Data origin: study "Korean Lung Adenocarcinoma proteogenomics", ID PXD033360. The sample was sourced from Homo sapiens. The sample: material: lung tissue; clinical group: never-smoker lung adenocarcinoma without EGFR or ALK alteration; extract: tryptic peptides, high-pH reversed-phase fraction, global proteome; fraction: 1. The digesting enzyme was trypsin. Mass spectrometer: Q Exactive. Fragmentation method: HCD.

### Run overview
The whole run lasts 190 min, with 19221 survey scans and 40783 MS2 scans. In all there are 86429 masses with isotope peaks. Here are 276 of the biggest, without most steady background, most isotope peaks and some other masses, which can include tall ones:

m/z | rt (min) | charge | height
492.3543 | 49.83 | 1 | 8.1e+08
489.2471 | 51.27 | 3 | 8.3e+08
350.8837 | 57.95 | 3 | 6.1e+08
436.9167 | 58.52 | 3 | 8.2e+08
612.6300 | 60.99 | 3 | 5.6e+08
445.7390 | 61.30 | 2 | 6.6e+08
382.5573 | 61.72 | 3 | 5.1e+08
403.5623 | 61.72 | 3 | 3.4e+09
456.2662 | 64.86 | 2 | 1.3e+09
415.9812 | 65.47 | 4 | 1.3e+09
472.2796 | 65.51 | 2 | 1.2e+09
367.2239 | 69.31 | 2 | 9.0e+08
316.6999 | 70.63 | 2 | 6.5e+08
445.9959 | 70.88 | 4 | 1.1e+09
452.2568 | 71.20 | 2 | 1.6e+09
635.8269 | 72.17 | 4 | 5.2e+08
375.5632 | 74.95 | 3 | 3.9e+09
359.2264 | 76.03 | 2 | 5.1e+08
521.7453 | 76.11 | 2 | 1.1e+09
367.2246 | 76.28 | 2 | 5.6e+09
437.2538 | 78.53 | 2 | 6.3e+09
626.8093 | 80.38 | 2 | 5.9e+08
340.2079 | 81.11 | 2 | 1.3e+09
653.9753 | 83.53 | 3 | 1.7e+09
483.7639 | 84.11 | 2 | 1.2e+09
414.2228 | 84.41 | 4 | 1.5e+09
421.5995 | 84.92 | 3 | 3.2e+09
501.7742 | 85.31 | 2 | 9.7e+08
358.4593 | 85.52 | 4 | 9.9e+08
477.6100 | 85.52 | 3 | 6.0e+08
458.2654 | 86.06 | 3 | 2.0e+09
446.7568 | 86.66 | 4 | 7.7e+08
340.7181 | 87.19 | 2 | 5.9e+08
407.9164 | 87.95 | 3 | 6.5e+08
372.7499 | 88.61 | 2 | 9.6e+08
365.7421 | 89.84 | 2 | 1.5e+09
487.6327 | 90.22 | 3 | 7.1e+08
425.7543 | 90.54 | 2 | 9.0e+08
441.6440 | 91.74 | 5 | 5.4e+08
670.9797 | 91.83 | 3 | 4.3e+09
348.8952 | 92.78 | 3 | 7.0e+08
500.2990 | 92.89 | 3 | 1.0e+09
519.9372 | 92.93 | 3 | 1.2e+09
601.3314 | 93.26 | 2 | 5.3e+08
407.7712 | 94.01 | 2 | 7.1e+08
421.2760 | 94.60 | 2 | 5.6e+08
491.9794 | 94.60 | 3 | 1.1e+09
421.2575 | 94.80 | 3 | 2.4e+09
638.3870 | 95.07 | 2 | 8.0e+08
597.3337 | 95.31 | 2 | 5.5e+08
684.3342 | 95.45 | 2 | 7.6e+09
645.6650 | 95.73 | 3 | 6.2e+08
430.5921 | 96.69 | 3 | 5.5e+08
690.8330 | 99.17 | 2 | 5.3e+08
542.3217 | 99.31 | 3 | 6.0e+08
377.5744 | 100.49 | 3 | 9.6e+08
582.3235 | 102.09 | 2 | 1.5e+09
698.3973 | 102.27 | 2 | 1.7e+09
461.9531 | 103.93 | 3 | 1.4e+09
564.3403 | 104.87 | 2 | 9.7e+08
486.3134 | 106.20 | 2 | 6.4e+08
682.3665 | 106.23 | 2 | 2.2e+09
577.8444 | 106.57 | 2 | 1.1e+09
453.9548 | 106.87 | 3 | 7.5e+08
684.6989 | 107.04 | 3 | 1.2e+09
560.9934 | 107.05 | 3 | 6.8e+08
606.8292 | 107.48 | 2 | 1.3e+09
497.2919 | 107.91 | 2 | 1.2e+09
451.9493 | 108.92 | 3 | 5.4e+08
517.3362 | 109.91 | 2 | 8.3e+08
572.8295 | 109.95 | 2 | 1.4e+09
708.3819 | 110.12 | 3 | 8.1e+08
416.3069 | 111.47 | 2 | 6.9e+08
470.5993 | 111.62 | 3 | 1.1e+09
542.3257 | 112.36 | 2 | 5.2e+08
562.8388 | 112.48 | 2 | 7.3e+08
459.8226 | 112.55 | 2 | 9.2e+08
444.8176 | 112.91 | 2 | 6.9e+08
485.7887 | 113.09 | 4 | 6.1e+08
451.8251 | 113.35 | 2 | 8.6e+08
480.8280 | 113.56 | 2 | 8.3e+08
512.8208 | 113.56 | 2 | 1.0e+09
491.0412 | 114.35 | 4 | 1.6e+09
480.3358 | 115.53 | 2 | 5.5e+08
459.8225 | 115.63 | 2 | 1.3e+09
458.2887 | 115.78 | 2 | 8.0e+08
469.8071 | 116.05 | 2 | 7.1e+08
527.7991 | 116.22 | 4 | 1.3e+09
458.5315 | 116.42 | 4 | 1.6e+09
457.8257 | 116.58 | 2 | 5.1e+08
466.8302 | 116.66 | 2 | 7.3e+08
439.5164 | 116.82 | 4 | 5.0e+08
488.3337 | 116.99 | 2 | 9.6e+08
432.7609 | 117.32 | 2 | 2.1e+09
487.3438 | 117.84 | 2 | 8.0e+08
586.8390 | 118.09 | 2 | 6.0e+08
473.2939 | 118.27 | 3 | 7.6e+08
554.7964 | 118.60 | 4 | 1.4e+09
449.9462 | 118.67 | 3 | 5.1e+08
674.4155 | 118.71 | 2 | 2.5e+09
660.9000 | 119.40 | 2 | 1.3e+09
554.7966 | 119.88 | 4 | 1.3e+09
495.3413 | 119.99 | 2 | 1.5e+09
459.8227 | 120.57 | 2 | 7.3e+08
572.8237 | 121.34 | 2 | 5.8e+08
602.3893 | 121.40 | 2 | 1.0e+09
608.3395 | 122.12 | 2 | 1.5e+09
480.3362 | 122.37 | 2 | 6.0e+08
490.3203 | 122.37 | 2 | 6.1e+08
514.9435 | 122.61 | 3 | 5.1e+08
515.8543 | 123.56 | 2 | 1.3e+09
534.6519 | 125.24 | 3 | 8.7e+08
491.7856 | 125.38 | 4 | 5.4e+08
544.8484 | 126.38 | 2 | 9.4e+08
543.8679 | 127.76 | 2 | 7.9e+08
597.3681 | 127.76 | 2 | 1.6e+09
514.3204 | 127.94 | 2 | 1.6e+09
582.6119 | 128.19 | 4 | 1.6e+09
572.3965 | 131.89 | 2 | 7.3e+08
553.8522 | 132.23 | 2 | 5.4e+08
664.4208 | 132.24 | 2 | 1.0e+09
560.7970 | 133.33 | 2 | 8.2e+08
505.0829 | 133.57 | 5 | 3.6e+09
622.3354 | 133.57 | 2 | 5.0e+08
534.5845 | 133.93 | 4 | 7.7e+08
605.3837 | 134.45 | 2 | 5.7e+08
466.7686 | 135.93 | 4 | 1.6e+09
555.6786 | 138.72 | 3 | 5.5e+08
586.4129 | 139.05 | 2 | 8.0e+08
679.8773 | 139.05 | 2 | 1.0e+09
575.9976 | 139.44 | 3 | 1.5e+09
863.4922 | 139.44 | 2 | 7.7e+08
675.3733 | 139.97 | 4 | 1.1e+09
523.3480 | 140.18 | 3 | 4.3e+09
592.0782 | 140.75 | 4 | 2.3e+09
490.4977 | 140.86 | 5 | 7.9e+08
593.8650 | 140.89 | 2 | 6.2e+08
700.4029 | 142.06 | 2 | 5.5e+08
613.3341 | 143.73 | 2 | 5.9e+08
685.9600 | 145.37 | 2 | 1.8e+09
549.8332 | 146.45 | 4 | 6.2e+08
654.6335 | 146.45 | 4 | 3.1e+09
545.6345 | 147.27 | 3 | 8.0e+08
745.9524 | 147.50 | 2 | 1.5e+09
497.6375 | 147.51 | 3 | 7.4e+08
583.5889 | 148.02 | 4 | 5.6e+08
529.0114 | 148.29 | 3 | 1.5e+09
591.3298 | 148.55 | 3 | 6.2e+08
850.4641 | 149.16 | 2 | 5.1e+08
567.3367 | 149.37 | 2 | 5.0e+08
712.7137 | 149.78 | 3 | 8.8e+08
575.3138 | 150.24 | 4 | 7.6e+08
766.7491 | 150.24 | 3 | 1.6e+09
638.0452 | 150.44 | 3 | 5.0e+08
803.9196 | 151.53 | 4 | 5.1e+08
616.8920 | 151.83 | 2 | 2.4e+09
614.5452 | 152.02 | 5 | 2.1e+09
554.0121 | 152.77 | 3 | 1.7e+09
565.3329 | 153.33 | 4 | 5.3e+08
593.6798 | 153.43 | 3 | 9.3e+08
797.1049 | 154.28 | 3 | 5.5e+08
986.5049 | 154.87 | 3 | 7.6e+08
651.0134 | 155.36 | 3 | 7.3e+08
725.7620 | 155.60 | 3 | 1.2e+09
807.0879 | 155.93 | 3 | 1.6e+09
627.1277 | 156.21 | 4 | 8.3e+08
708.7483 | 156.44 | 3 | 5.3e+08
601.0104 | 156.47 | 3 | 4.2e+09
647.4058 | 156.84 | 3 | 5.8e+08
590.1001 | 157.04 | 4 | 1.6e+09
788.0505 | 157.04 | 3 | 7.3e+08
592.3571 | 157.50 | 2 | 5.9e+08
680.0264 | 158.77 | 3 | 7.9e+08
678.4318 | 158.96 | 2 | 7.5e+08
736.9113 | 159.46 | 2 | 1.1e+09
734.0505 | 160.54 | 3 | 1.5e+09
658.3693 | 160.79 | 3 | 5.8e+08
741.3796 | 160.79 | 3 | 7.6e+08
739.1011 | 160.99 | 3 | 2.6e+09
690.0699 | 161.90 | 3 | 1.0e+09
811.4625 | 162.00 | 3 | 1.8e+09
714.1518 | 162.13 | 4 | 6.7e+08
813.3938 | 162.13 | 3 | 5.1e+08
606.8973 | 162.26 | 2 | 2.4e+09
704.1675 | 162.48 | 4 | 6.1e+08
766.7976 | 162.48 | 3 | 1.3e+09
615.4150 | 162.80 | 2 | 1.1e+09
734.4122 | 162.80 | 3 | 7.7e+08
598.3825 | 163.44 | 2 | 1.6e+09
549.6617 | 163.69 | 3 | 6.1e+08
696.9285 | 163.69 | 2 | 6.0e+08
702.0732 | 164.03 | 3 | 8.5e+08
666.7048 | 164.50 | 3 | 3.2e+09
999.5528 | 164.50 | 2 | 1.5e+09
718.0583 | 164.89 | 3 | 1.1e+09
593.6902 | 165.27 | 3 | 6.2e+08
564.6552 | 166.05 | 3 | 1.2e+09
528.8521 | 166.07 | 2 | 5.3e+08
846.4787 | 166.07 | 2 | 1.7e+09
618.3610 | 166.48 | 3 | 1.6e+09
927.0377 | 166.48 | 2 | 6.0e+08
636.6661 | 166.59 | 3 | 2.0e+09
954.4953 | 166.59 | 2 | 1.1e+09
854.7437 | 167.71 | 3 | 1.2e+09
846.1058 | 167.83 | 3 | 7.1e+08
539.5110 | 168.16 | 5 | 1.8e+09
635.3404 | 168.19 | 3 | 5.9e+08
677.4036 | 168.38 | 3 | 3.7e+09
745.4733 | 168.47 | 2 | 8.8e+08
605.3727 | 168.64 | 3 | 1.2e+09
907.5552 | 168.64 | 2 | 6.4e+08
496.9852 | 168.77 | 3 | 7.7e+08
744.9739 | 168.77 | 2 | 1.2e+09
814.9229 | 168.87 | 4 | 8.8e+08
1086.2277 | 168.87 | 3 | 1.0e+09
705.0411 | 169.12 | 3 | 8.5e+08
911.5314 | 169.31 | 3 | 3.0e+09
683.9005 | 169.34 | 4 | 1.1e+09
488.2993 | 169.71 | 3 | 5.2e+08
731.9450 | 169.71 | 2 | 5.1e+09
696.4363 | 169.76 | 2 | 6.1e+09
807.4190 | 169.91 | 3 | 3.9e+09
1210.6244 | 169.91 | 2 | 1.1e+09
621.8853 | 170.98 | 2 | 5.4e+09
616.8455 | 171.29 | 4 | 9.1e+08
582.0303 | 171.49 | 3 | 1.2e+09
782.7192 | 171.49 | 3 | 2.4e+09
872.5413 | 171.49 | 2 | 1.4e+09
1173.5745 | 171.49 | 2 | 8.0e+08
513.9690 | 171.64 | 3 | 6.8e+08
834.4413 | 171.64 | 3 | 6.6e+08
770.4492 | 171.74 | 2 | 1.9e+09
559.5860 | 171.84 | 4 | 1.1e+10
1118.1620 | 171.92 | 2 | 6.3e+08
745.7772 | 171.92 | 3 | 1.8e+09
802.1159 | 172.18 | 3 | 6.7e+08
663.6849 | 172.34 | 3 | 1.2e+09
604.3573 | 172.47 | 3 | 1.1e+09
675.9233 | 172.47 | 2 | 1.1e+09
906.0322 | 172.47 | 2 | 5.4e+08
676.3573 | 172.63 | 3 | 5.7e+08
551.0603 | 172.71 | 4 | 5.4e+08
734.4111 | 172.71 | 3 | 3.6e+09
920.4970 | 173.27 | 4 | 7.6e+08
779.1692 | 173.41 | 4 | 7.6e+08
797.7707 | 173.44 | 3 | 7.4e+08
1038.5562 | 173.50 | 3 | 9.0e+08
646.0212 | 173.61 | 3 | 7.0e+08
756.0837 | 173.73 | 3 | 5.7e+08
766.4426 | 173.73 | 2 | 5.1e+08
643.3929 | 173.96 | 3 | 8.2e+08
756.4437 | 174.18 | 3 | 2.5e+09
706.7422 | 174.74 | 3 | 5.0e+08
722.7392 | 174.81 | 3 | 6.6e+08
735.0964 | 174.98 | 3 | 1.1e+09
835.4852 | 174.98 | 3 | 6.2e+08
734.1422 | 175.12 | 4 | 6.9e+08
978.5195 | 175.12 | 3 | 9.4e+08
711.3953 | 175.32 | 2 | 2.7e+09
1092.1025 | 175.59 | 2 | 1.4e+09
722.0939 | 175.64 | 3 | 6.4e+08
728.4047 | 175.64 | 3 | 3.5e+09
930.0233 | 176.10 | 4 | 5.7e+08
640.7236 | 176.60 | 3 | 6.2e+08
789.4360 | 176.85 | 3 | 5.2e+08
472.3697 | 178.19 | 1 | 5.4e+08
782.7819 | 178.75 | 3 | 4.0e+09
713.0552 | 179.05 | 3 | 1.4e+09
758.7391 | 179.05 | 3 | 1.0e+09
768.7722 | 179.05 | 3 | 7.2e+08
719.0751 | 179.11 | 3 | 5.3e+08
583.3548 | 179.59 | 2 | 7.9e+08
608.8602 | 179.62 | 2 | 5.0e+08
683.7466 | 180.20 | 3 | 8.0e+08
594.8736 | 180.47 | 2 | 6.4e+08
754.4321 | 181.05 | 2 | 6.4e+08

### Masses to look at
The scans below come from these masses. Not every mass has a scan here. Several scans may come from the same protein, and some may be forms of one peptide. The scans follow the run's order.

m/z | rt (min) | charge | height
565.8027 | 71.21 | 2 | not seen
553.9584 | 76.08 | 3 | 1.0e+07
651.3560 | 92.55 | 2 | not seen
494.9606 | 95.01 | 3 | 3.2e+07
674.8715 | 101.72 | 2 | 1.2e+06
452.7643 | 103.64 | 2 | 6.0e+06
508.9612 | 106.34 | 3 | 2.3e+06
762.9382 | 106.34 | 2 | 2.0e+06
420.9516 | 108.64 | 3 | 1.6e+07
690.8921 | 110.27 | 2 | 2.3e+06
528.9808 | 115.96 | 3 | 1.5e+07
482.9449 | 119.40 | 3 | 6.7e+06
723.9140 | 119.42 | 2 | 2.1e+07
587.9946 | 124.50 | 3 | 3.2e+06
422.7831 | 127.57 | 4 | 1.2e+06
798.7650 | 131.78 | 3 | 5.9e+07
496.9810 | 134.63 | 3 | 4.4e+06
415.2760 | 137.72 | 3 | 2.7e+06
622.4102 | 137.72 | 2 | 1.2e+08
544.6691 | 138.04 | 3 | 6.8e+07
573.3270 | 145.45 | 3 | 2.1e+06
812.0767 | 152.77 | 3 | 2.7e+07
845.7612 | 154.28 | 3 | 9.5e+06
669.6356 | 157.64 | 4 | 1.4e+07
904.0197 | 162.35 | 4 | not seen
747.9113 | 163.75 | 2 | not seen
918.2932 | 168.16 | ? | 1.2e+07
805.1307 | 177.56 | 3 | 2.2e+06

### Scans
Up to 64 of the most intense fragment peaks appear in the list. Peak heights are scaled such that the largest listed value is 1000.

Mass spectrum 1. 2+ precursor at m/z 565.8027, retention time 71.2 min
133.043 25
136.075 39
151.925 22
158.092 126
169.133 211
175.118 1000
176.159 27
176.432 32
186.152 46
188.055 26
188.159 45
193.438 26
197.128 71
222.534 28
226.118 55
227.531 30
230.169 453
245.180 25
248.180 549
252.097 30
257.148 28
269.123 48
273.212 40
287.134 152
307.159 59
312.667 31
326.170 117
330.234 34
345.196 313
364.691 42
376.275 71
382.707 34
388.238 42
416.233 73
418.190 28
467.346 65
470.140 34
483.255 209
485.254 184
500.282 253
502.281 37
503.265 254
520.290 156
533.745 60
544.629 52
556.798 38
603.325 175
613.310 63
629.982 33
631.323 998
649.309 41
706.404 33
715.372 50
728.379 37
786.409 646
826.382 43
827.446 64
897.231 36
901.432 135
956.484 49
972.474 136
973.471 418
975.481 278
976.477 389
Peak labels: y1 = 175.118, y4 = 500.282, y6 = 715.372, y7 = 786.409, b1 = 345.196, b2 = 416.233, b3 = 503.265, b4 = 631.323, b5 = 728.379, b6 = 827.446, b7 = 956.484, y1-NH3 = 158.092, y2-NH3 = 287.134, y4-NH3 = 483.255, b3-H2O = 485.254, b4-H2O = 613.310, a2 = 388.238, a4 = 603.325, p-H2O^2 = 556.798, internal-PV-CO = 169.133, internal-PV = 197.128, internal-QP = 226.118, internal-PVE = 326.170, intact tag = 230.169
Match: (tmt)-DASQPVER
How sure: very strong, 99%
Protein: GATOR2 complex protein WDR24 (WDR24, Q96S15)

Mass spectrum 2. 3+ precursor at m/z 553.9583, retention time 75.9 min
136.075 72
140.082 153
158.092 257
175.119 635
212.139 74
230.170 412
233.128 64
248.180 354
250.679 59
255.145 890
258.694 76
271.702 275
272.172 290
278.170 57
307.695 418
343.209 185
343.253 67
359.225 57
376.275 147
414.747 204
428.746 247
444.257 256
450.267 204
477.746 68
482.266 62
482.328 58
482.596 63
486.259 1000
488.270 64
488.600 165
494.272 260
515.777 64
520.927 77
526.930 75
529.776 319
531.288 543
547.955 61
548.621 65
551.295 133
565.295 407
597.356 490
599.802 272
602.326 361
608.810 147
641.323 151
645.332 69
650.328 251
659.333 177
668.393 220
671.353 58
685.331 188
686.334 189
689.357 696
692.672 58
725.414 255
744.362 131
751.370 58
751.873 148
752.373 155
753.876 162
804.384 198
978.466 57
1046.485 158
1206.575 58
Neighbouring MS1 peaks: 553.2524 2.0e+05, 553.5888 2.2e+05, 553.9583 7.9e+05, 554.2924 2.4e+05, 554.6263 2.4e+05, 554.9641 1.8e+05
Peak labels: y1 = 175.119, y2 = 272.172, y3 = 343.209, y4 = 444.257, y5 = 531.288, y6 = 602.326, y7 = 689.357, y8 = 804.384, y11 = 1046.485, b1 = 343.253, b3^2 = 307.695, b6^2 = 428.746, b7^2 = 486.259, b8^2 = 529.776, b9^2 = 565.295, b10^2 = 608.810, b11^2 = 659.333, y1-NH3 = 158.092, y2-NH3 = 255.145, y7-H2O = 671.353, b2-NH3 = 482.328, b3-NH3 = 597.356, b4-NH3 = 668.393, b5-NH3 = 725.414, b7-NH3^2 = 477.746, b10-H2O^2 = 599.802, b11-H2O^2 = 650.328, b12-NH3^2 = 686.334, p-H2O^3 = 547.955, intact tag = 230.170
Match: (tmt)-IRDAGNDSASTAPR
How sure: very strong, 99%
Protein: Oxidation resistance protein 1 (OXR1, Q8N573)

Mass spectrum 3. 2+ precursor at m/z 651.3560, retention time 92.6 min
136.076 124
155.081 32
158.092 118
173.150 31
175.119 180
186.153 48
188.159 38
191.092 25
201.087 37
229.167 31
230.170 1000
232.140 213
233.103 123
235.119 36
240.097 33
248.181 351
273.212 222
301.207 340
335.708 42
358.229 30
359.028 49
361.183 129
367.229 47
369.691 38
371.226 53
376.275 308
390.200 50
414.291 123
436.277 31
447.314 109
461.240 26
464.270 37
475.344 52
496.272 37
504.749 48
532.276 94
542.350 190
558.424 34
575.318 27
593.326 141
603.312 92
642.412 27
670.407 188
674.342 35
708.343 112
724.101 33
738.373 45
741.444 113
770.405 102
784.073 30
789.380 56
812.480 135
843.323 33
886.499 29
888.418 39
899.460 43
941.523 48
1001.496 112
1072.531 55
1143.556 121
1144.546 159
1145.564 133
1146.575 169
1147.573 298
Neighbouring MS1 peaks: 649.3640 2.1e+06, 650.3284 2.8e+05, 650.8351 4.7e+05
Peak labels: y1 = 175.119, y2 = 232.140, y3 = 361.183, y8 = 888.418, y9 = 1001.496, b1 = 301.207, b2 = 414.291, b3 = 542.350, b4 = 670.407, b5 = 741.444, b6 = 812.480, b7 = 941.523, y1-NH3 = 158.092, a1 = 273.212, a4 = 642.412, intact tag = 230.170
Match: (tmt)-ALQQAAEEGR
How sure: very strong, 99%
Protein: Necdin (NDN, Q99608)

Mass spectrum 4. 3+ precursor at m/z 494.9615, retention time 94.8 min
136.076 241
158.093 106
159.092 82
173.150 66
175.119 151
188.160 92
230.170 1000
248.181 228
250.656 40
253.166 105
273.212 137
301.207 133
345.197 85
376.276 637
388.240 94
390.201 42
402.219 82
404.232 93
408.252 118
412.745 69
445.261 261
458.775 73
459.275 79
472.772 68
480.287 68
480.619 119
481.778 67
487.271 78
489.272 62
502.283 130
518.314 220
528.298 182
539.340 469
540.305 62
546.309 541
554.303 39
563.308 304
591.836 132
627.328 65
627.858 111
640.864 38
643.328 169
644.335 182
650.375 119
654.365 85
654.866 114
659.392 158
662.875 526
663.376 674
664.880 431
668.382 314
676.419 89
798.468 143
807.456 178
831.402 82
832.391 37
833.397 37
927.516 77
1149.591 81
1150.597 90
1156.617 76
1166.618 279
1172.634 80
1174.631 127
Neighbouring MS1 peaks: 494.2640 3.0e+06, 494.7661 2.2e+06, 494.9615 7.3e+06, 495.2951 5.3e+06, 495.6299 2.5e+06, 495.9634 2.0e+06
Peak labels: y1 = 376.276, y2 = 539.340, y3 = 668.382, y4^2 = 412.745, y8^2 = 591.836, b1 = 301.207, b2 = 388.240, b3 = 445.261, b4 = 546.309, b5 = 659.392, b6^2 = 408.252, b7^2 = 472.772, b8^2 = 554.303, y3-H2O = 650.375, y4-NH3 = 807.456, y4-NH3^2 = 404.232, b4-H2O = 528.298, b6-NH3 = 798.468, b7-NH3 = 927.516, a1 = 273.212, a4 = 518.314, Y immonium = 136.076, intact tag = 230.170
Match: (tmt)-ASGTLREYK(tmt)
How sure: very strong, 99%
Protein: Large ribosomal subunit protein eL20 (RPL18A, Q02543)

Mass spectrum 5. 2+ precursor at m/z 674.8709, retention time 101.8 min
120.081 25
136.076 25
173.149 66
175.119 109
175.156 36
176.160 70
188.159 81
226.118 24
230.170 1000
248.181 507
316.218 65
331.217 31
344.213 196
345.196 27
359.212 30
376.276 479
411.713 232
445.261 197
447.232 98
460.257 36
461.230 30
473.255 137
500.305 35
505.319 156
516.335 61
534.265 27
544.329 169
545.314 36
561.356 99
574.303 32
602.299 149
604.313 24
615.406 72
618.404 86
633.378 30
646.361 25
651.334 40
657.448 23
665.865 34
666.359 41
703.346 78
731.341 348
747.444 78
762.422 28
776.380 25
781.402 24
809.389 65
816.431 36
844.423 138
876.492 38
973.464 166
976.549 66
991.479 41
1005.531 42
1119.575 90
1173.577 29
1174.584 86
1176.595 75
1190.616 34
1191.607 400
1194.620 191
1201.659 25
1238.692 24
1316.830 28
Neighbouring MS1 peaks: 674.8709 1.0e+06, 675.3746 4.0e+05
Peak labels: y1 = 376.276, y2 = 505.319, y3 = 618.404, y4 = 747.444, y5 = 876.492, y6 = 1005.531, b1 = 344.213, b2 = 473.255, b3 = 602.299, b4 = 731.341, b5 = 844.423, b6 = 973.464, a1 = 316.218, a2 = 445.261, a3 = 574.303, a4 = 703.346, a5 = 816.431, p-H2O^2 = 665.865, p-NH3^2 = 666.359, intact tag = 230.170
Match: (tmt)-NEEELEK(tmt)
How sure: very strong, 99%
Protein: Striatin-interacting protein 2 (STRIP2, Q9ULQ0)

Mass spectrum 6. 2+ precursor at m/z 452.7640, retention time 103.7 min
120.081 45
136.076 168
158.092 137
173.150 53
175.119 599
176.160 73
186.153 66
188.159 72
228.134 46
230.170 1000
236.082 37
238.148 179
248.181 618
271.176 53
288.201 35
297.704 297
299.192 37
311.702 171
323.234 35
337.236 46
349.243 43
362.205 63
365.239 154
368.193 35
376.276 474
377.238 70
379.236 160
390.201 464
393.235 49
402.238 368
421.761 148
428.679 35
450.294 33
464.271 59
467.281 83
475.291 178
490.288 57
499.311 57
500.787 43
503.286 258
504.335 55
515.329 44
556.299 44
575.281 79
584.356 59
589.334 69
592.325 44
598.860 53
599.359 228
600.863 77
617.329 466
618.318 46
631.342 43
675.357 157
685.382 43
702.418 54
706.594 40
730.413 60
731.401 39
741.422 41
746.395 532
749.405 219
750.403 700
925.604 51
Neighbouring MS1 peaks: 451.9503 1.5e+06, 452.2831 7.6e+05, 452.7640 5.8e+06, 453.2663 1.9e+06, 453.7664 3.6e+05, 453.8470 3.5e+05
Peak labels: -
Match: no peptide assigned

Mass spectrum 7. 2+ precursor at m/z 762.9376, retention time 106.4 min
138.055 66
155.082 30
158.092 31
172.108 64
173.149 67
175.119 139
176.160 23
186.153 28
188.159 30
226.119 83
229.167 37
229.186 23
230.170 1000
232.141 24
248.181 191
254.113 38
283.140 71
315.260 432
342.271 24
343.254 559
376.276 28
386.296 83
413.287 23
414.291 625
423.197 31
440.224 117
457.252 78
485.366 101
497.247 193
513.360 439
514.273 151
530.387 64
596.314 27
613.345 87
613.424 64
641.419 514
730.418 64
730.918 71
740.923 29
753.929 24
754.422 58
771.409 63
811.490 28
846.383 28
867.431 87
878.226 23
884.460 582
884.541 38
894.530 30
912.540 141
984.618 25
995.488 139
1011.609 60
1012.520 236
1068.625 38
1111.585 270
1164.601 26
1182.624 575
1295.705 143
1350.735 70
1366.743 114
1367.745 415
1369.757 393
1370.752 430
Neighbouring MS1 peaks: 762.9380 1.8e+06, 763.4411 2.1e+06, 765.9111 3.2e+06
Peak labels: y1 = 175.119, y2 = 232.141, y4 = 457.252, y5 = 514.273, y6 = 613.345, y8 = 771.409, y9 = 884.460, y10 = 1012.520, y11 = 1111.585, y12 = 1182.624, b1 = 343.254, b2 = 414.291, b3 = 513.360, b4 = 641.419, b6 = 811.490, b7 = 912.540, b8 = 1011.609, b9 = 1068.625, y1-NH3 = 158.092, y4-NH3 = 440.224, y5-NH3 = 497.247, y6-NH3 = 596.314, y9-NH3 = 867.431, y10-NH3 = 995.488, b7-H2O = 894.530, a1 = 315.260, a2 = 386.296, a3 = 485.366, a4 = 613.424, a7 = 884.541, p-H2O^2 = 753.929, p-NH3^2 = 754.422, internal-GP = 155.082, internal-PQ = 226.119, internal-GPQ = 283.140, intact tag = 230.170
Match: (tmt)-IAVQP(ox)GTVGPQGR
How sure: strong, 90%
Protein: Collagen alpha-2(IV) chain (COL4A2, P08572)

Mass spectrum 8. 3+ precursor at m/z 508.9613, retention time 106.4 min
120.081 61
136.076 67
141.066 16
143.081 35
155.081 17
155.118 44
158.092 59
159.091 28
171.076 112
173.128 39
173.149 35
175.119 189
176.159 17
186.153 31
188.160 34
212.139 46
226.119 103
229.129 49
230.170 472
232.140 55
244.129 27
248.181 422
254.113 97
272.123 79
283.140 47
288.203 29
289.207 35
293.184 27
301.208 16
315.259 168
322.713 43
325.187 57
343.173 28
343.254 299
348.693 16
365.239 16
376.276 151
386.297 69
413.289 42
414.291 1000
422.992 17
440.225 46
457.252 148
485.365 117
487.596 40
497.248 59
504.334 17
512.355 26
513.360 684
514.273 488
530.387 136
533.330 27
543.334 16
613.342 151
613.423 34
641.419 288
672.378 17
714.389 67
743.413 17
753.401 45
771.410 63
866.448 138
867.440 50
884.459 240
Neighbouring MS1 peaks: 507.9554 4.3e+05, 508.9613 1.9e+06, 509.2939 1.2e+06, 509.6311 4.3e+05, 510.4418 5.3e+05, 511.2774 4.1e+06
The same neutral mass as scan 7, in a different charge state and at about the same time. The peaks in common include scan 7's b4, y1, y2, y4, y5, y6, y8 and y9.
Peak labels: y1 = 175.119, y2 = 232.140, y4 = 457.252, y4^2 = 229.129, y5 = 514.273, y6 = 613.342, y7 = 714.389, y8 = 771.410, y9 = 884.459, b1 = 343.254, b2 = 414.291, b3 = 513.360, b4 = 641.419, y1-NH3 = 158.092, y3-NH3 = 343.173, y4-NH3 = 440.225, y5-NH3 = 497.248, y7-H2O^2 = 348.693, y8-H2O = 753.401, y9-H2O = 866.448, y9-NH3 = 867.440, a1 = 315.259, a2 = 386.297, a3 = 485.365, a4 = 613.423, internal-P(ox)G-CO = 143.081, internal-GP = 155.081, internal-P(ox)G = 171.076, internal-PQ = 226.119, internal-P(ox)GT-H2O = 254.113, internal-P(ox)GT = 272.123, internal-GPQ = 283.140, intact tag = 230.170
Match: (tmt)-IAVQP(ox)GTVGPQGR
How sure: strong, 90%
Protein: Collagen alpha-2(IV) chain (COL4A2, P08572)

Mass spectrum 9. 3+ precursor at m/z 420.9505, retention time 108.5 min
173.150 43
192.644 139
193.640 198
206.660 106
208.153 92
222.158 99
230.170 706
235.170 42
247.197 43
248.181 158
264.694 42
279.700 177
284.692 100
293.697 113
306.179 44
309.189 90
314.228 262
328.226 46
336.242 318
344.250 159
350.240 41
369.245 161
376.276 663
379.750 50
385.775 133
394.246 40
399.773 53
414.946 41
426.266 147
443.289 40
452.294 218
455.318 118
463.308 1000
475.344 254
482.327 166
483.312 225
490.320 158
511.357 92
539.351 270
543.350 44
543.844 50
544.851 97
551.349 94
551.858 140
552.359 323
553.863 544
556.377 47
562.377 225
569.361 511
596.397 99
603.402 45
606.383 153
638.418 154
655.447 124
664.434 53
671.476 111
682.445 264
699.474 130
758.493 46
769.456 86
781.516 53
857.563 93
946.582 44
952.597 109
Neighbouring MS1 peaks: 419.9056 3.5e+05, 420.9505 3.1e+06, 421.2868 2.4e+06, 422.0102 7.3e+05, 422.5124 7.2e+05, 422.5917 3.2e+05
Peak labels: y1 = 376.276, y2 = 463.308, y3 = 562.377, b1^2 = 193.640, b4 = 699.474, b4^2 = 350.240, b5^2 = 399.773, b6^2 = 443.289, y6-H2O = 857.563, b2-NH3 = 482.327, b4-NH3 = 682.445, b5-NH3 = 781.516, a4 = 671.476, p-H2O^3 = 414.946, intact tag = 230.170
Match: (tmt)-RLLSVSK(tmt)
How sure: weak, 50%
Protein: Grainyhead-like protein 2 homolog (GRHL2, Q6ISB3), if the peptide is right

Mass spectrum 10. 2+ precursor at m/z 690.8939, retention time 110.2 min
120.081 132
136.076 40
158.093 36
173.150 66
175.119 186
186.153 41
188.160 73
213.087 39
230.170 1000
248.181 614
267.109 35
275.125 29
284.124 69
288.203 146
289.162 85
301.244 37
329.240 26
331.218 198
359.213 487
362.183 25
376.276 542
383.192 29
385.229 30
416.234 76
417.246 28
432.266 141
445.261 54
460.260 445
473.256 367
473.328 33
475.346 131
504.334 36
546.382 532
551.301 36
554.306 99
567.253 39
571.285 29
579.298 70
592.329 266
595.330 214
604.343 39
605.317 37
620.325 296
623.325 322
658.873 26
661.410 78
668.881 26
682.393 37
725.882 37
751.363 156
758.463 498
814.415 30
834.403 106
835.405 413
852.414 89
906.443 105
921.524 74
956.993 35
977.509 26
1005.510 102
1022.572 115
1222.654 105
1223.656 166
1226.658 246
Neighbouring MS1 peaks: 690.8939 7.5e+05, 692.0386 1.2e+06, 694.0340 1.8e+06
Peak labels: y1 = 376.276, y2 = 475.346, y3 = 546.382, y4 = 661.410, y5 = 758.463, y6 = 921.524, y7 = 1022.572, b1 = 359.213, b2 = 460.260, b3 = 623.325, b5 = 835.405, b6 = 906.443, b7 = 1005.510, b3-H2O = 605.317, a1 = 331.218, a2 = 432.266, a3 = 595.330, a7 = 977.509, internal-PD = 213.087, internal-PDA = 284.124, internal-PDAV = 383.192, Y immonium = 136.076, intact tag = 230.170
Match: (tmt)-ETYPDAVK(tmt)
How sure: very strong, 99%
Protein: Non-structural maintenance of chromosomes element 1 homolog (NSMCE1, Q8WV22)

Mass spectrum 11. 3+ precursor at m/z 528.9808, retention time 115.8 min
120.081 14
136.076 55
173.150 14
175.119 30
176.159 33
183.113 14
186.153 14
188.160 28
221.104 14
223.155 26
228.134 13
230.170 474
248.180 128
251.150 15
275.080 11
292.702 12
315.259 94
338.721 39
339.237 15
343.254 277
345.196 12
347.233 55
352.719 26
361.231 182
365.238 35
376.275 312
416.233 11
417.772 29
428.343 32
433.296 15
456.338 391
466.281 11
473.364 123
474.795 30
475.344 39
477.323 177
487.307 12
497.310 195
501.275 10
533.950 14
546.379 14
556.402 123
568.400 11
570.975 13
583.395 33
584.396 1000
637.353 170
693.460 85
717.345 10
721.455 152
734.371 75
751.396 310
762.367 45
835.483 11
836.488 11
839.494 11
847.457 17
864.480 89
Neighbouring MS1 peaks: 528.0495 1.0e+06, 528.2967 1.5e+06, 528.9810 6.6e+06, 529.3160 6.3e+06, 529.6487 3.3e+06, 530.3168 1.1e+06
Peak labels: y1 = 376.275, y2 = 477.323, y3 = 637.353, y4 = 751.396, y5 = 864.480, y6^2 = 501.275, b1 = 343.254, b2 = 456.338, b3 = 584.396, b4 = 721.455, b4^2 = 361.231, b5^2 = 417.772, b6^2 = 474.795, y4-NH3 = 734.371, y5-NH3 = 847.457, b4-NH3^2 = 352.719, b6-NH3^2 = 466.281, a1 = 315.259, a2 = 428.343, a3 = 556.402, a4 = 693.460, internal-HL-CO = 223.155, internal-LN = 228.134, internal-HL = 251.150, internal-NC(cam) = 275.080, intact tag = 230.170
Match: (tmt)-LLQHLNC(cam)TK(tmt)
How sure: very strong, 99%
Protein: Caspase-10 (CASP10, Q92851)

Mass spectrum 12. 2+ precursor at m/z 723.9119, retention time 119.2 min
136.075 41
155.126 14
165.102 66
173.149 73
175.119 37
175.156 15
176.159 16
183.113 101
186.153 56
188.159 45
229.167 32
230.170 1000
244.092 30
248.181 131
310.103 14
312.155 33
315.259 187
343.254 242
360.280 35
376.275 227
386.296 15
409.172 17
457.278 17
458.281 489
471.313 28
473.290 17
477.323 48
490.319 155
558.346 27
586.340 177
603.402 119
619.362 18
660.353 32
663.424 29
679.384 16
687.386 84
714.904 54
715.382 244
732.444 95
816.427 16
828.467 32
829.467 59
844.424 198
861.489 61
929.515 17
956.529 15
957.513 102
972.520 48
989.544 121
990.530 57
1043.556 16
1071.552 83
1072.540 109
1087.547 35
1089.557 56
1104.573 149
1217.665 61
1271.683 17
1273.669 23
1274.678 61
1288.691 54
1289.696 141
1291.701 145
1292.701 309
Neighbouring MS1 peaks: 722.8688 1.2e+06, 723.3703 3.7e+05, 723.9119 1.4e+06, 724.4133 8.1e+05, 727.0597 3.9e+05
Peak labels: y1 = 376.275, y2 = 490.319, y3 = 603.402, y4 = 732.444, y5 = 861.489, y6 = 989.544, y7 = 1104.573, b1 = 343.254, b2 = 458.281, b3 = 586.340, b4 = 715.382, b5 = 844.424, b6 = 957.513, b7 = 1071.552, y2-NH3 = 473.290, y6-NH3 = 972.520, y7-NH3 = 1087.547, a1 = 315.259, a3 = 558.346, a4 = 687.386, a5 = 816.427, a6 = 929.515, a7 = 1043.556, p-H2O^2 = 714.904, internal-DQ = 244.092, intact tag = 230.170
Match: (tmt)-IDQEELNK(tmt)
How sure: very strong, 99%
Protein: Heat shock protein HSP 90-beta (HSP90AB1, P08238) (or a close relative)

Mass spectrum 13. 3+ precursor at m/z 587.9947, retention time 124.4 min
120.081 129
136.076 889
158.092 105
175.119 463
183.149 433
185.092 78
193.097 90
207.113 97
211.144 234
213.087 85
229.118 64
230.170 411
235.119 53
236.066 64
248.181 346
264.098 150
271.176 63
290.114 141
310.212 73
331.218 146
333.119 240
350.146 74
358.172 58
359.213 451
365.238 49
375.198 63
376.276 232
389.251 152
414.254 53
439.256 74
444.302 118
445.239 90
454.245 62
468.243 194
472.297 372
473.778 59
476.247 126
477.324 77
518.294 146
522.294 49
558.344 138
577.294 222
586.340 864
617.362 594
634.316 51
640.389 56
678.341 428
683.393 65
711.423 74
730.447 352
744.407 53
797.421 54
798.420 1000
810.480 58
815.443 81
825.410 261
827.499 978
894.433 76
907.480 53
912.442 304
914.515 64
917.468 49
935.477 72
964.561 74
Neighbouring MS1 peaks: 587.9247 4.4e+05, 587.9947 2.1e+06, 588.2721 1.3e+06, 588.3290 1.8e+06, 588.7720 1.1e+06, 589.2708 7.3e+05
Peak labels: y1 = 175.119, y3 = 389.251, y4 = 518.294, y5 = 617.362, y6 = 730.447, y7 = 827.499, y7^2 = 414.254, y8 = 964.561, b1 = 359.213, b2 = 472.297, b3 = 586.340, b4 = 683.393, b5 = 798.420, b6 = 935.477, b6^2 = 468.243, y1-NH3 = 158.092, y2-NH3 = 271.176, y7-NH3 = 810.480, y8-H2O^2 = 473.778, b6-H2O = 917.468, a1 = 331.218, a2 = 444.302, a3 = 558.344, a6 = 907.480, internal-PI-CO = 183.149, internal-PD-CO = 185.092, internal-PI = 211.144, internal-PD = 213.087, internal-VE = 229.118, internal-HP = 235.119, internal-PIV = 310.212, internal-PDH = 350.146, internal-PIVE = 439.256, intact tag = 230.170
Match: (tmt)-EINPDHPIVETLR
How sure: very strong, 99%
Protein: Heat shock protein HSP 90-beta (HSP90AB1, P08238)

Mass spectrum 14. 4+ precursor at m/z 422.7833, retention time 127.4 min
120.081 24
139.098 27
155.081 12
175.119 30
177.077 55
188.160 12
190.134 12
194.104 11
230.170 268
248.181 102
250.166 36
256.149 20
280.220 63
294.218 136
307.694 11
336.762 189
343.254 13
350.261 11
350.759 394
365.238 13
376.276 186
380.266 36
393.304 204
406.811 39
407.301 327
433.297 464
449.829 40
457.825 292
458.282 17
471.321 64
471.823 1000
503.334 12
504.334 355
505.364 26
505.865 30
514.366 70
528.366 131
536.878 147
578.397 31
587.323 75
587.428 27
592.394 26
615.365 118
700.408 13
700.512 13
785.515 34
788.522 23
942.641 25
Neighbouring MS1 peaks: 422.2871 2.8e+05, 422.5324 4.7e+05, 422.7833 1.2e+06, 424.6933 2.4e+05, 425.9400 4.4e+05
Peak labels: y1 = 376.276, y2 = 433.297, y3 = 504.334, b1 = 587.428, b1^2 = 294.218, b2 = 700.512, b2^2 = 350.759, b3^2 = 407.301, b4 = 942.641, b4^2 = 471.823, b5^2 = 528.366, b6^2 = 592.394, y4-NH3 = 615.365, intact tag = 230.170
Match: (tmt)-K(tmt)LIELQAGK(tmt) with an M+1 precursor
How sure: very strong, 99%
Protein: Glucosidase 2 subunit beta (PRKCSH, P14314)

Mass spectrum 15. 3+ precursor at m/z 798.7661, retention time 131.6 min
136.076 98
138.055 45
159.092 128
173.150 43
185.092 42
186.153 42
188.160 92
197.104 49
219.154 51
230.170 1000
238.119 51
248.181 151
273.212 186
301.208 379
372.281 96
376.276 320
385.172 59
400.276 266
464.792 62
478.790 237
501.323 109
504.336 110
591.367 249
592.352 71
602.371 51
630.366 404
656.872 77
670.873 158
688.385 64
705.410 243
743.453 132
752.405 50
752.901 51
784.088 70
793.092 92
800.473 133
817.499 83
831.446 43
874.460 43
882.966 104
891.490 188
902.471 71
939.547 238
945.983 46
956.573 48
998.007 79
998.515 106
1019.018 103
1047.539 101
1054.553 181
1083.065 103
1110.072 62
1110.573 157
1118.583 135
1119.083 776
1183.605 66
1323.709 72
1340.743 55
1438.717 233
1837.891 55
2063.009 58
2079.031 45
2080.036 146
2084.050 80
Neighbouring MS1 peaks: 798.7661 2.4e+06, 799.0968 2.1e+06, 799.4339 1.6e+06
Peak labels: y1 = 376.276, y2 = 504.336, y3 = 591.367, y4 = 705.410, y5 = 891.490, y6 = 1054.553, y7 = 1183.605, y10 = 1438.717, y13^2 = 882.966, y15^2 = 998.007, y16^2 = 1047.539, b1 = 301.208, b2 = 400.276, b3 = 501.323, b4 = 630.366, b5 = 743.453, b6 = 800.473, b7 = 956.573, b7^2 = 478.790, b11 = 1340.743, b11^2 = 670.873, b12^2 = 752.405, b14^2 = 902.471, b15^2 = 945.983, y4-NH3 = 688.385, y5-NH3 = 874.460, b7-NH3 = 939.547, b11-NH3 = 1323.709, a1 = 273.212, a2 = 372.281, a4 = 602.371, p-NH3^3 = 793.092, internal-P(ox)A = 185.092, internal-P(ox)AAE = 385.172, Y immonium = 136.076, W immonium = 159.092, intact tag = 230.170, b12^2 iso1 = 752.901, y15^2 iso1 = 998.515
Match: (tmt)-AVTELGRP(ox)AAEYWNSQK(tmt)
How sure: moderate, 70%
Protein: HLA class II histocompatibility antigen, DP beta 1 chain (HLA-DPB1, P04440), if the peptide is right

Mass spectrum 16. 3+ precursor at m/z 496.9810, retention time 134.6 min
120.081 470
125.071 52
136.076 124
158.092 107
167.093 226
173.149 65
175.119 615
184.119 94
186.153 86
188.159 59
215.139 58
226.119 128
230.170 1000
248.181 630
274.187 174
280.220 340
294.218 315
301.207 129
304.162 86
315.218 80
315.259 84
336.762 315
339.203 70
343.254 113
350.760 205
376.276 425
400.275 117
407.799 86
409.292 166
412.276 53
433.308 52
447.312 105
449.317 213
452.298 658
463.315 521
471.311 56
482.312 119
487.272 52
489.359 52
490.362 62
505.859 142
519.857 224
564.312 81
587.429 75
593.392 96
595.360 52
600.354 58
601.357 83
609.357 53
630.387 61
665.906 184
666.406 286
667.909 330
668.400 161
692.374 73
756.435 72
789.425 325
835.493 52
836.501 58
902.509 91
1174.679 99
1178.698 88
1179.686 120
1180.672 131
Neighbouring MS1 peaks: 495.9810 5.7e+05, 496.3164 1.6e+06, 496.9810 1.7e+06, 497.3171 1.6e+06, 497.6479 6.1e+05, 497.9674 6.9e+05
Peak labels: y1 = 175.119, y2 = 304.162, y3^2 = 226.119, y4 = 564.312, y5 = 692.374, y6 = 789.425, y7 = 902.509, b1 = 587.429, b1^2 = 294.218, b2^2 = 350.760, b4^2 = 463.315, b5^2 = 519.857, b6^2 = 593.392, y1-NH3 = 158.092, internal-LPQ = 339.203, F immonium = 120.081, intact tag = 230.170
Match: (tmt)-K(tmt)LPQLFER
How sure: very strong, 99%
Protein: Adenylate cyclase type 9 (ADCY9, O60503)

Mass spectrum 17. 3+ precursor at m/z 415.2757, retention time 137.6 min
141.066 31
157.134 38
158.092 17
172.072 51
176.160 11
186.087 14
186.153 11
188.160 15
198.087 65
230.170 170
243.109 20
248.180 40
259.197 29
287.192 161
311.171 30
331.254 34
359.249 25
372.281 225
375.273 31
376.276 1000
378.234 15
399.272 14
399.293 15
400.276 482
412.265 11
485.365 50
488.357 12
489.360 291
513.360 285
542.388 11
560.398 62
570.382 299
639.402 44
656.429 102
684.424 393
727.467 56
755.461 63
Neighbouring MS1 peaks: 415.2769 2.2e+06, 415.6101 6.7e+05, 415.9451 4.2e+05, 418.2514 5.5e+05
Peak labels: y1 = 376.276, y2 = 489.360, y3 = 560.398, b1 = 287.192, b2 = 400.276, b3 = 513.360, b4 = 570.382, b5 = 684.424, b6 = 755.461, y1-NH3 = 359.249, y3-H2O = 542.388, y4-H2O = 656.429, a1 = 259.197, a2 = 372.281, a3 = 485.365, a6 = 727.467, internal-NA-CO = 158.092, internal-GN = 172.072, internal-NA = 186.087, internal-GNA = 243.109, intact tag = 230.170
Match: (tmt)-GILGNAIK(tmt)
How sure: very strong, 99%
Protein: Phospholipid hydroperoxide glutathione peroxidase GPX4 (GPX4, P36969)

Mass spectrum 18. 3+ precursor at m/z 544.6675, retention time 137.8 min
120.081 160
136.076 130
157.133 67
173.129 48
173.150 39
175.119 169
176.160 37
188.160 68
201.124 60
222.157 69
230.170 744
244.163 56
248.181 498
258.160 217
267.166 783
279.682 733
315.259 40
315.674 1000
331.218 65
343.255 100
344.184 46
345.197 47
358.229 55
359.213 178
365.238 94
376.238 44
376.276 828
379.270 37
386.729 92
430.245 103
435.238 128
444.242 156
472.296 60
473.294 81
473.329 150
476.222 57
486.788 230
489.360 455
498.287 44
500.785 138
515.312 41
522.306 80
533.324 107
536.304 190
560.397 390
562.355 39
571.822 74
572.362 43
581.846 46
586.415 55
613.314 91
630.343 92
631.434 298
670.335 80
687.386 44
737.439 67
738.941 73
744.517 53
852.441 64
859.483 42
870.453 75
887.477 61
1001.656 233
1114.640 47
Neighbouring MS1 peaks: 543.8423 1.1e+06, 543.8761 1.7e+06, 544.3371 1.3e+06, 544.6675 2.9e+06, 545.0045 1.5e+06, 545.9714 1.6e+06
Peak labels: y1 = 376.276, y3 = 560.397, b1 = 359.213, b2 = 515.312, b2^2 = 258.160, b3 = 630.343, b3^2 = 315.674, b7^2 = 536.304, b2-NH3 = 498.287, b3-NH3 = 613.314, a1 = 331.218, intact tag = 230.170
Match: (tmt)-ERDARTLLAK(tmt) with an M+1 precursor
How sure: moderate, 75%
Protein: Nucleolin (NCL, P19338), if the peptide is right

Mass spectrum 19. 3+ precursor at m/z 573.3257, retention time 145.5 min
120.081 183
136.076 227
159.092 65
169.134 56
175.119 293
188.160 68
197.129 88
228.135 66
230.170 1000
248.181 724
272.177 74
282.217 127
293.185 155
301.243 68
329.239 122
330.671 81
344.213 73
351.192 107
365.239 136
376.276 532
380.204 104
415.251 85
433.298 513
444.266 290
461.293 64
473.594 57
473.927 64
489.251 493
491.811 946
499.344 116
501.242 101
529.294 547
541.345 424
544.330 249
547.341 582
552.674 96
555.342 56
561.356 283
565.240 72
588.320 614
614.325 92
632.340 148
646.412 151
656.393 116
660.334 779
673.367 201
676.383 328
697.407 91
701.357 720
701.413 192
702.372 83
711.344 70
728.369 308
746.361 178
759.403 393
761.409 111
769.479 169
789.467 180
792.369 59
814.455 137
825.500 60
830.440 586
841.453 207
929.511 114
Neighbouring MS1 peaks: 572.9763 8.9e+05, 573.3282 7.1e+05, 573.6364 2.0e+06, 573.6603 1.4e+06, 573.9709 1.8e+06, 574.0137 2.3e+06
Peak labels: y1 = 376.276, y2 = 433.298, y3 = 561.356, y4 = 676.383, y5 = 789.467, b1 = 344.213, b2 = 415.251, b3 = 529.294, b4 = 660.334, b5 = 759.403, b6 = 830.440, b7 = 929.511, y3-NH3 = 544.330, a4 = 632.340, intact tag = 230.170
Match: (tmt)-NANMVAVLDQGK(tmt)
How sure: very strong, 99%
Protein: ATP-binding cassette sub-family B member 10, mitochondrial (ABCB10, Q9NRK6)

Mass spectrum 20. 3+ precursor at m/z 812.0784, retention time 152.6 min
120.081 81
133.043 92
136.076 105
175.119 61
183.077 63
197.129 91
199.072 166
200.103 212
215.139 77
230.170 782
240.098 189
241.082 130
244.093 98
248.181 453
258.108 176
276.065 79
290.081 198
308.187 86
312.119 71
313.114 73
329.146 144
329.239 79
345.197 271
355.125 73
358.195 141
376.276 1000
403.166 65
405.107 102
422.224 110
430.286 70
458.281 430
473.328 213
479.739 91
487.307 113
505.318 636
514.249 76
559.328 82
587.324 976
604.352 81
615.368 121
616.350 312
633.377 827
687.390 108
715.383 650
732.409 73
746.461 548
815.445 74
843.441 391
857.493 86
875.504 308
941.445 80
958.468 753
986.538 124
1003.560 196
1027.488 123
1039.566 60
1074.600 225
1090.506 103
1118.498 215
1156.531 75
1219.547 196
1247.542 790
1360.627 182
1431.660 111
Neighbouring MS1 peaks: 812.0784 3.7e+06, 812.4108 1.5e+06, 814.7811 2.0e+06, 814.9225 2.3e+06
Peak labels: y1 = 376.276, y2 = 505.318, y3 = 633.377, y4 = 746.461, y5 = 875.504, y6 = 1003.560, y7 = 1074.600, b1 = 345.197, b2 = 458.281, b3 = 587.324, b4 = 715.383, b5 = 843.441, b6 = 958.468, b7 = 1118.498, b8 = 1247.542, b9 = 1360.627, b10 = 1431.660, y2-H2O = 487.307, y3-H2O = 615.368, y3-NH3 = 616.350, y3-H2O^2 = 308.187, y5-H2O = 857.493, y6-NH3 = 986.538, b6-NH3 = 941.445, a2 = 430.286, a3 = 559.328, a4 = 687.390, a5 = 815.445, a7 = 1090.506, a8 = 1219.547, internal-AQ = 200.103, internal-EQ-H2O = 240.098, internal-QD = 244.093, internal-EQ = 258.108, internal-DC(cam) = 276.065, internal-C(cam)E = 290.081, internal-AQE = 329.146, internal-C(cam)EI = 403.166, internal-DC(cam)E = 405.107, C(cam) immonium = 133.043, intact tag = 230.170
Match: (tmt)-DLEQQDC(cam)EIAQEIQEK(tmt)
How sure: very strong, 99%
Protein: Coiled-coil domain-containing protein 50 (CCDC50, Q8IVM0)

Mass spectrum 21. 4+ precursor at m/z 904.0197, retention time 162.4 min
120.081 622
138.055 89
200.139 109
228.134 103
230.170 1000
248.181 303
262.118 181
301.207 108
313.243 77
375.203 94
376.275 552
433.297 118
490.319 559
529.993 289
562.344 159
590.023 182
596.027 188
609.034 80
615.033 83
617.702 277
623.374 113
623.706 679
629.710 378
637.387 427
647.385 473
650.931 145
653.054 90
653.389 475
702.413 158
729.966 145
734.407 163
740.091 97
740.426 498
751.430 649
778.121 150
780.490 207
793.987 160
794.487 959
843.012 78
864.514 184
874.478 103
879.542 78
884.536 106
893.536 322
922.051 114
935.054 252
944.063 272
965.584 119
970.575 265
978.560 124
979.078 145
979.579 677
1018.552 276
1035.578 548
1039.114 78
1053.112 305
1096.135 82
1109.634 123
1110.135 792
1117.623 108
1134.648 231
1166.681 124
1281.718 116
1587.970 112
Peak labels: y1 = 376.275, y2 = 490.319, y3 = 637.387, y4 = 751.430, y5 = 864.514, y6 = 978.560, y7 = 1035.578, y8 = 1134.648, y9 = 1281.718, b5^2 = 650.931, b7^2 = 729.966, b8 = 1587.970, b8^2 = 794.487, b8^3 = 529.993, b9^2 = 843.012, b9^3 = 562.344, b10^2 = 893.536, b10^3 = 596.027, b11^2 = 944.063, b11^3 = 629.710, b12^2 = 979.579, b12^3 = 653.389, b13^2 = 1053.112, b13^3 = 702.413, b14^2 = 1110.135, b14^3 = 740.426, b15^2 = 1166.681, b15^3 = 778.121, y4-NH3 = 734.407, y7-NH3 = 1018.552, y8-NH3 = 1117.623, b10-H2O^2 = 884.536, b11-H2O^2 = 935.054, b12-H2O^2 = 970.575, internal-NL-CO = 200.139, internal-NL = 228.134, internal-FN = 262.118, internal-FNL = 375.203, F immonium = 120.081, intact tag = 230.170
Match: (tmt)-K(tmt)QK(tmt)VEGTEPTTAFNLFVGNLNFNK(tmt)
How sure: very strong, 99%
Protein: Nucleolin (NCL, P19338)

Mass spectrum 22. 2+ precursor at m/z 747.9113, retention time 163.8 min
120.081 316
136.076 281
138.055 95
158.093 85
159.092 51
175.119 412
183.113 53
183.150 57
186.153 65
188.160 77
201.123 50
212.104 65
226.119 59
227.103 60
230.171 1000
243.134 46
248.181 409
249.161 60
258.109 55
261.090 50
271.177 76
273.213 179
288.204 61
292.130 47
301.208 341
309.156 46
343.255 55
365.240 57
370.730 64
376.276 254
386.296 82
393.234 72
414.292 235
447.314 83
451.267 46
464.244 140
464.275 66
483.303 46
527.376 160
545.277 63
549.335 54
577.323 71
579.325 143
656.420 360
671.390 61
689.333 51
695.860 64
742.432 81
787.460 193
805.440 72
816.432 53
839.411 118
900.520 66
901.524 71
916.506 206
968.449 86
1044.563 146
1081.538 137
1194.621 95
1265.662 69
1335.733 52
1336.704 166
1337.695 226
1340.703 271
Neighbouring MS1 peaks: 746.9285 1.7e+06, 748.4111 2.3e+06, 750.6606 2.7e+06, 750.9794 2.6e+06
Peak labels: y1 = 175.119, y2 = 288.204, y3 = 451.267, y4 = 579.325, y6 = 839.411, y7 = 968.449, y8 = 1081.538, y9 = 1194.621, b1 = 301.208, b2 = 414.292, b3 = 527.376, b4 = 656.420, b5 = 787.460, b6 = 916.506, b7 = 1044.563, y1-NH3 = 158.093, y2-NH3 = 271.177, a1 = 273.213, a2 = 386.296, internal-LE = 243.134, internal-EQ = 258.109, internal-EM = 261.090, internal-QY = 292.130, Y immonium = 136.076, intact tag = 230.171
Match: (tmt)-AILEMEQYIR
How sure: very strong, 99%
Protein: Non-structural maintenance of chromosomes element 1 homolog (NSMCE1, Q8WV22)

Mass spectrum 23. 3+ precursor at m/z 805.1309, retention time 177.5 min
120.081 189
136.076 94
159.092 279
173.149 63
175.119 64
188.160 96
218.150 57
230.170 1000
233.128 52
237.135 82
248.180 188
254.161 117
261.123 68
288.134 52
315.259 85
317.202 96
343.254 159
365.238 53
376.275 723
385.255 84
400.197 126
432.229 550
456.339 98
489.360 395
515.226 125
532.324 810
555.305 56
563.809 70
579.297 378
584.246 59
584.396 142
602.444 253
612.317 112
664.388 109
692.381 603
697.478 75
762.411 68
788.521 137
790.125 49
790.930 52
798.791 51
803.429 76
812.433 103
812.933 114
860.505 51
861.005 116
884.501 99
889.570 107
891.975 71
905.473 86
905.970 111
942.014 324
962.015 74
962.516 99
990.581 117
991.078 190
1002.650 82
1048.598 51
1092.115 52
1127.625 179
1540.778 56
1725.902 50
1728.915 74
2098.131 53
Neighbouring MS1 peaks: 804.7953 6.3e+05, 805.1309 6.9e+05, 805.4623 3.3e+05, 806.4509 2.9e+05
Peak labels: y1 = 376.275, y2 = 489.360, y3 = 602.444, y4 = 788.521, y5 = 889.570, y6 = 1002.650, y12^2 = 860.505, y14^2 = 990.581, b1 = 317.202, b2 = 432.229, b3 = 579.297, b4 = 692.381, b8^2 = 612.317, b12^2 = 812.433, b13^2 = 905.473, b14^2 = 962.015, b12-H2O^2 = 803.429, a4 = 664.388, p-NH3^3 = 798.791, internal-PY-CO = 233.128, internal-PY = 261.123, internal-TW = 288.134, F immonium = 120.081, Y immonium = 136.076, W immonium = 159.092, intact tag = 230.170, b12^2 iso1 = 812.933, y12^2 iso1 = 861.005, b13^2 iso1 = 905.970, b14^2 iso1 = 962.516, y14^2 iso1 = 991.078
Match: (tmt)-SDFIPYRDSVLTWLLK(tmt) with an M+2 precursor
How sure: very strong, 99%
Protein: Kinesin-like protein KIF1C (KIF1C, O43896)

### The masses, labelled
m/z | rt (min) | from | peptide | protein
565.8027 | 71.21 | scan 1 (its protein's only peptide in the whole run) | (tmt)-DASQPVER | WDR24 (rests on one peptide)
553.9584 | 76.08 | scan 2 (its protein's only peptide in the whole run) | (tmt)-IRDAGNDSASTAPR | OXR1 (rests on one peptide)
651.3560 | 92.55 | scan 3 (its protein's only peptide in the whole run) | (tmt)-ALQQAAEEGR | NDN (rests on one peptide)
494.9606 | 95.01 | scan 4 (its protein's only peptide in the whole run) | (tmt)-ASGTLREYK(tmt) | RPL18A (rests on one peptide)
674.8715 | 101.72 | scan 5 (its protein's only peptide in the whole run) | (tmt)-NEEELEK(tmt) | STRIP2 (rests on one peptide)
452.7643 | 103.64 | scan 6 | unassigned | -
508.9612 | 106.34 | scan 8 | (tmt)-IAVQP(ox)GTVGPQGR | COL4A2
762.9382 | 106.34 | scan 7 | (tmt)-IAVQP(ox)GTVGPQGR | COL4A2
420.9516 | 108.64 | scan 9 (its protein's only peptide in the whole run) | (tmt)-RLLSVSK(tmt) (only a guess) | GRHL2, if the peptide is right (rests on one peptide)
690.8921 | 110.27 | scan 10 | (tmt)-ETYPDAVK(tmt) | NSMCE1
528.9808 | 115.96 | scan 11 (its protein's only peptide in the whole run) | (tmt)-LLQHLNC(cam)TK(tmt) | CASP10 (rests on one peptide)
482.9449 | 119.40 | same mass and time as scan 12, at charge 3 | (tmt)-IDQEELNK(tmt) | HSP90AB1 (or a close relative)
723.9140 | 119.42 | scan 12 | (tmt)-IDQEELNK(tmt) | HSP90AB1 (or a close relative)
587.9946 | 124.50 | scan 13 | (tmt)-EINPDHPIVETLR | HSP90AB1
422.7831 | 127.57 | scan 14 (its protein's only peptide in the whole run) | (tmt)-K(tmt)LIELQAGK(tmt) with an M+1 precursor | PRKCSH (rests on one peptide)
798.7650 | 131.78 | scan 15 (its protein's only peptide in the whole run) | (tmt)-AVTELGRP(ox)AAEYWNSQK(tmt) (uncertain) | HLA-DPB1, if the peptide is right (rests on one peptide)
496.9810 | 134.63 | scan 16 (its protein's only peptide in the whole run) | (tmt)-K(tmt)LPQLFER | ADCY9 (rests on one peptide)
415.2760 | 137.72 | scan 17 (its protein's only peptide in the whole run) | (tmt)-GILGNAIK(tmt) | GPX4 (rests on one peptide)
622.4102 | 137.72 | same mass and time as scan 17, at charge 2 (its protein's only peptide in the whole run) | (tmt)-GILGNAIK(tmt) | GPX4 (rests on one peptide)
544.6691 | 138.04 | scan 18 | (tmt)-ERDARTLLAK(tmt) with an M+1 precursor (uncertain) | NCL, if the peptide is right
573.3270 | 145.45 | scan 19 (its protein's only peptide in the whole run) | (tmt)-NANMVAVLDQGK(tmt) | ABCB10 (rests on one peptide)
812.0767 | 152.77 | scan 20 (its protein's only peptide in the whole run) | (tmt)-DLEQQDC(cam)EIAQEIQEK(tmt) | CCDC50 (rests on one peptide)
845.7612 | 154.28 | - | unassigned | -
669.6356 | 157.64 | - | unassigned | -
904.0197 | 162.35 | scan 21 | (tmt)-K(tmt)QK(tmt)VEGTEPTTAFNLFVGNLNFNK(tmt) | NCL
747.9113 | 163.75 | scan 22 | (tmt)-AILEMEQYIR | NSMCE1
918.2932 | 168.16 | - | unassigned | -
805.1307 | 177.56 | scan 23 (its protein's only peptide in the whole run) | (tmt)-SDFIPYRDSVLTWLLK(tmt) with an M+2 precursor | KIF1C (rests on one peptide)

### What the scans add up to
- Scans 10 and 22: 2 peptides of Non-structural maintenance of chromosomes element 1 homolog (NSMCE1, Q8WV22). These scans cover residues 172-189 of its 266 residues.
- Scans 12 and 13: 2 peptides of Heat shock protein HSP 90-beta (HSP90AB1, P08238). These scans cover residues 277-284 and 627-639 of its 724 residues. 1 of the peptides could also come from a close relative.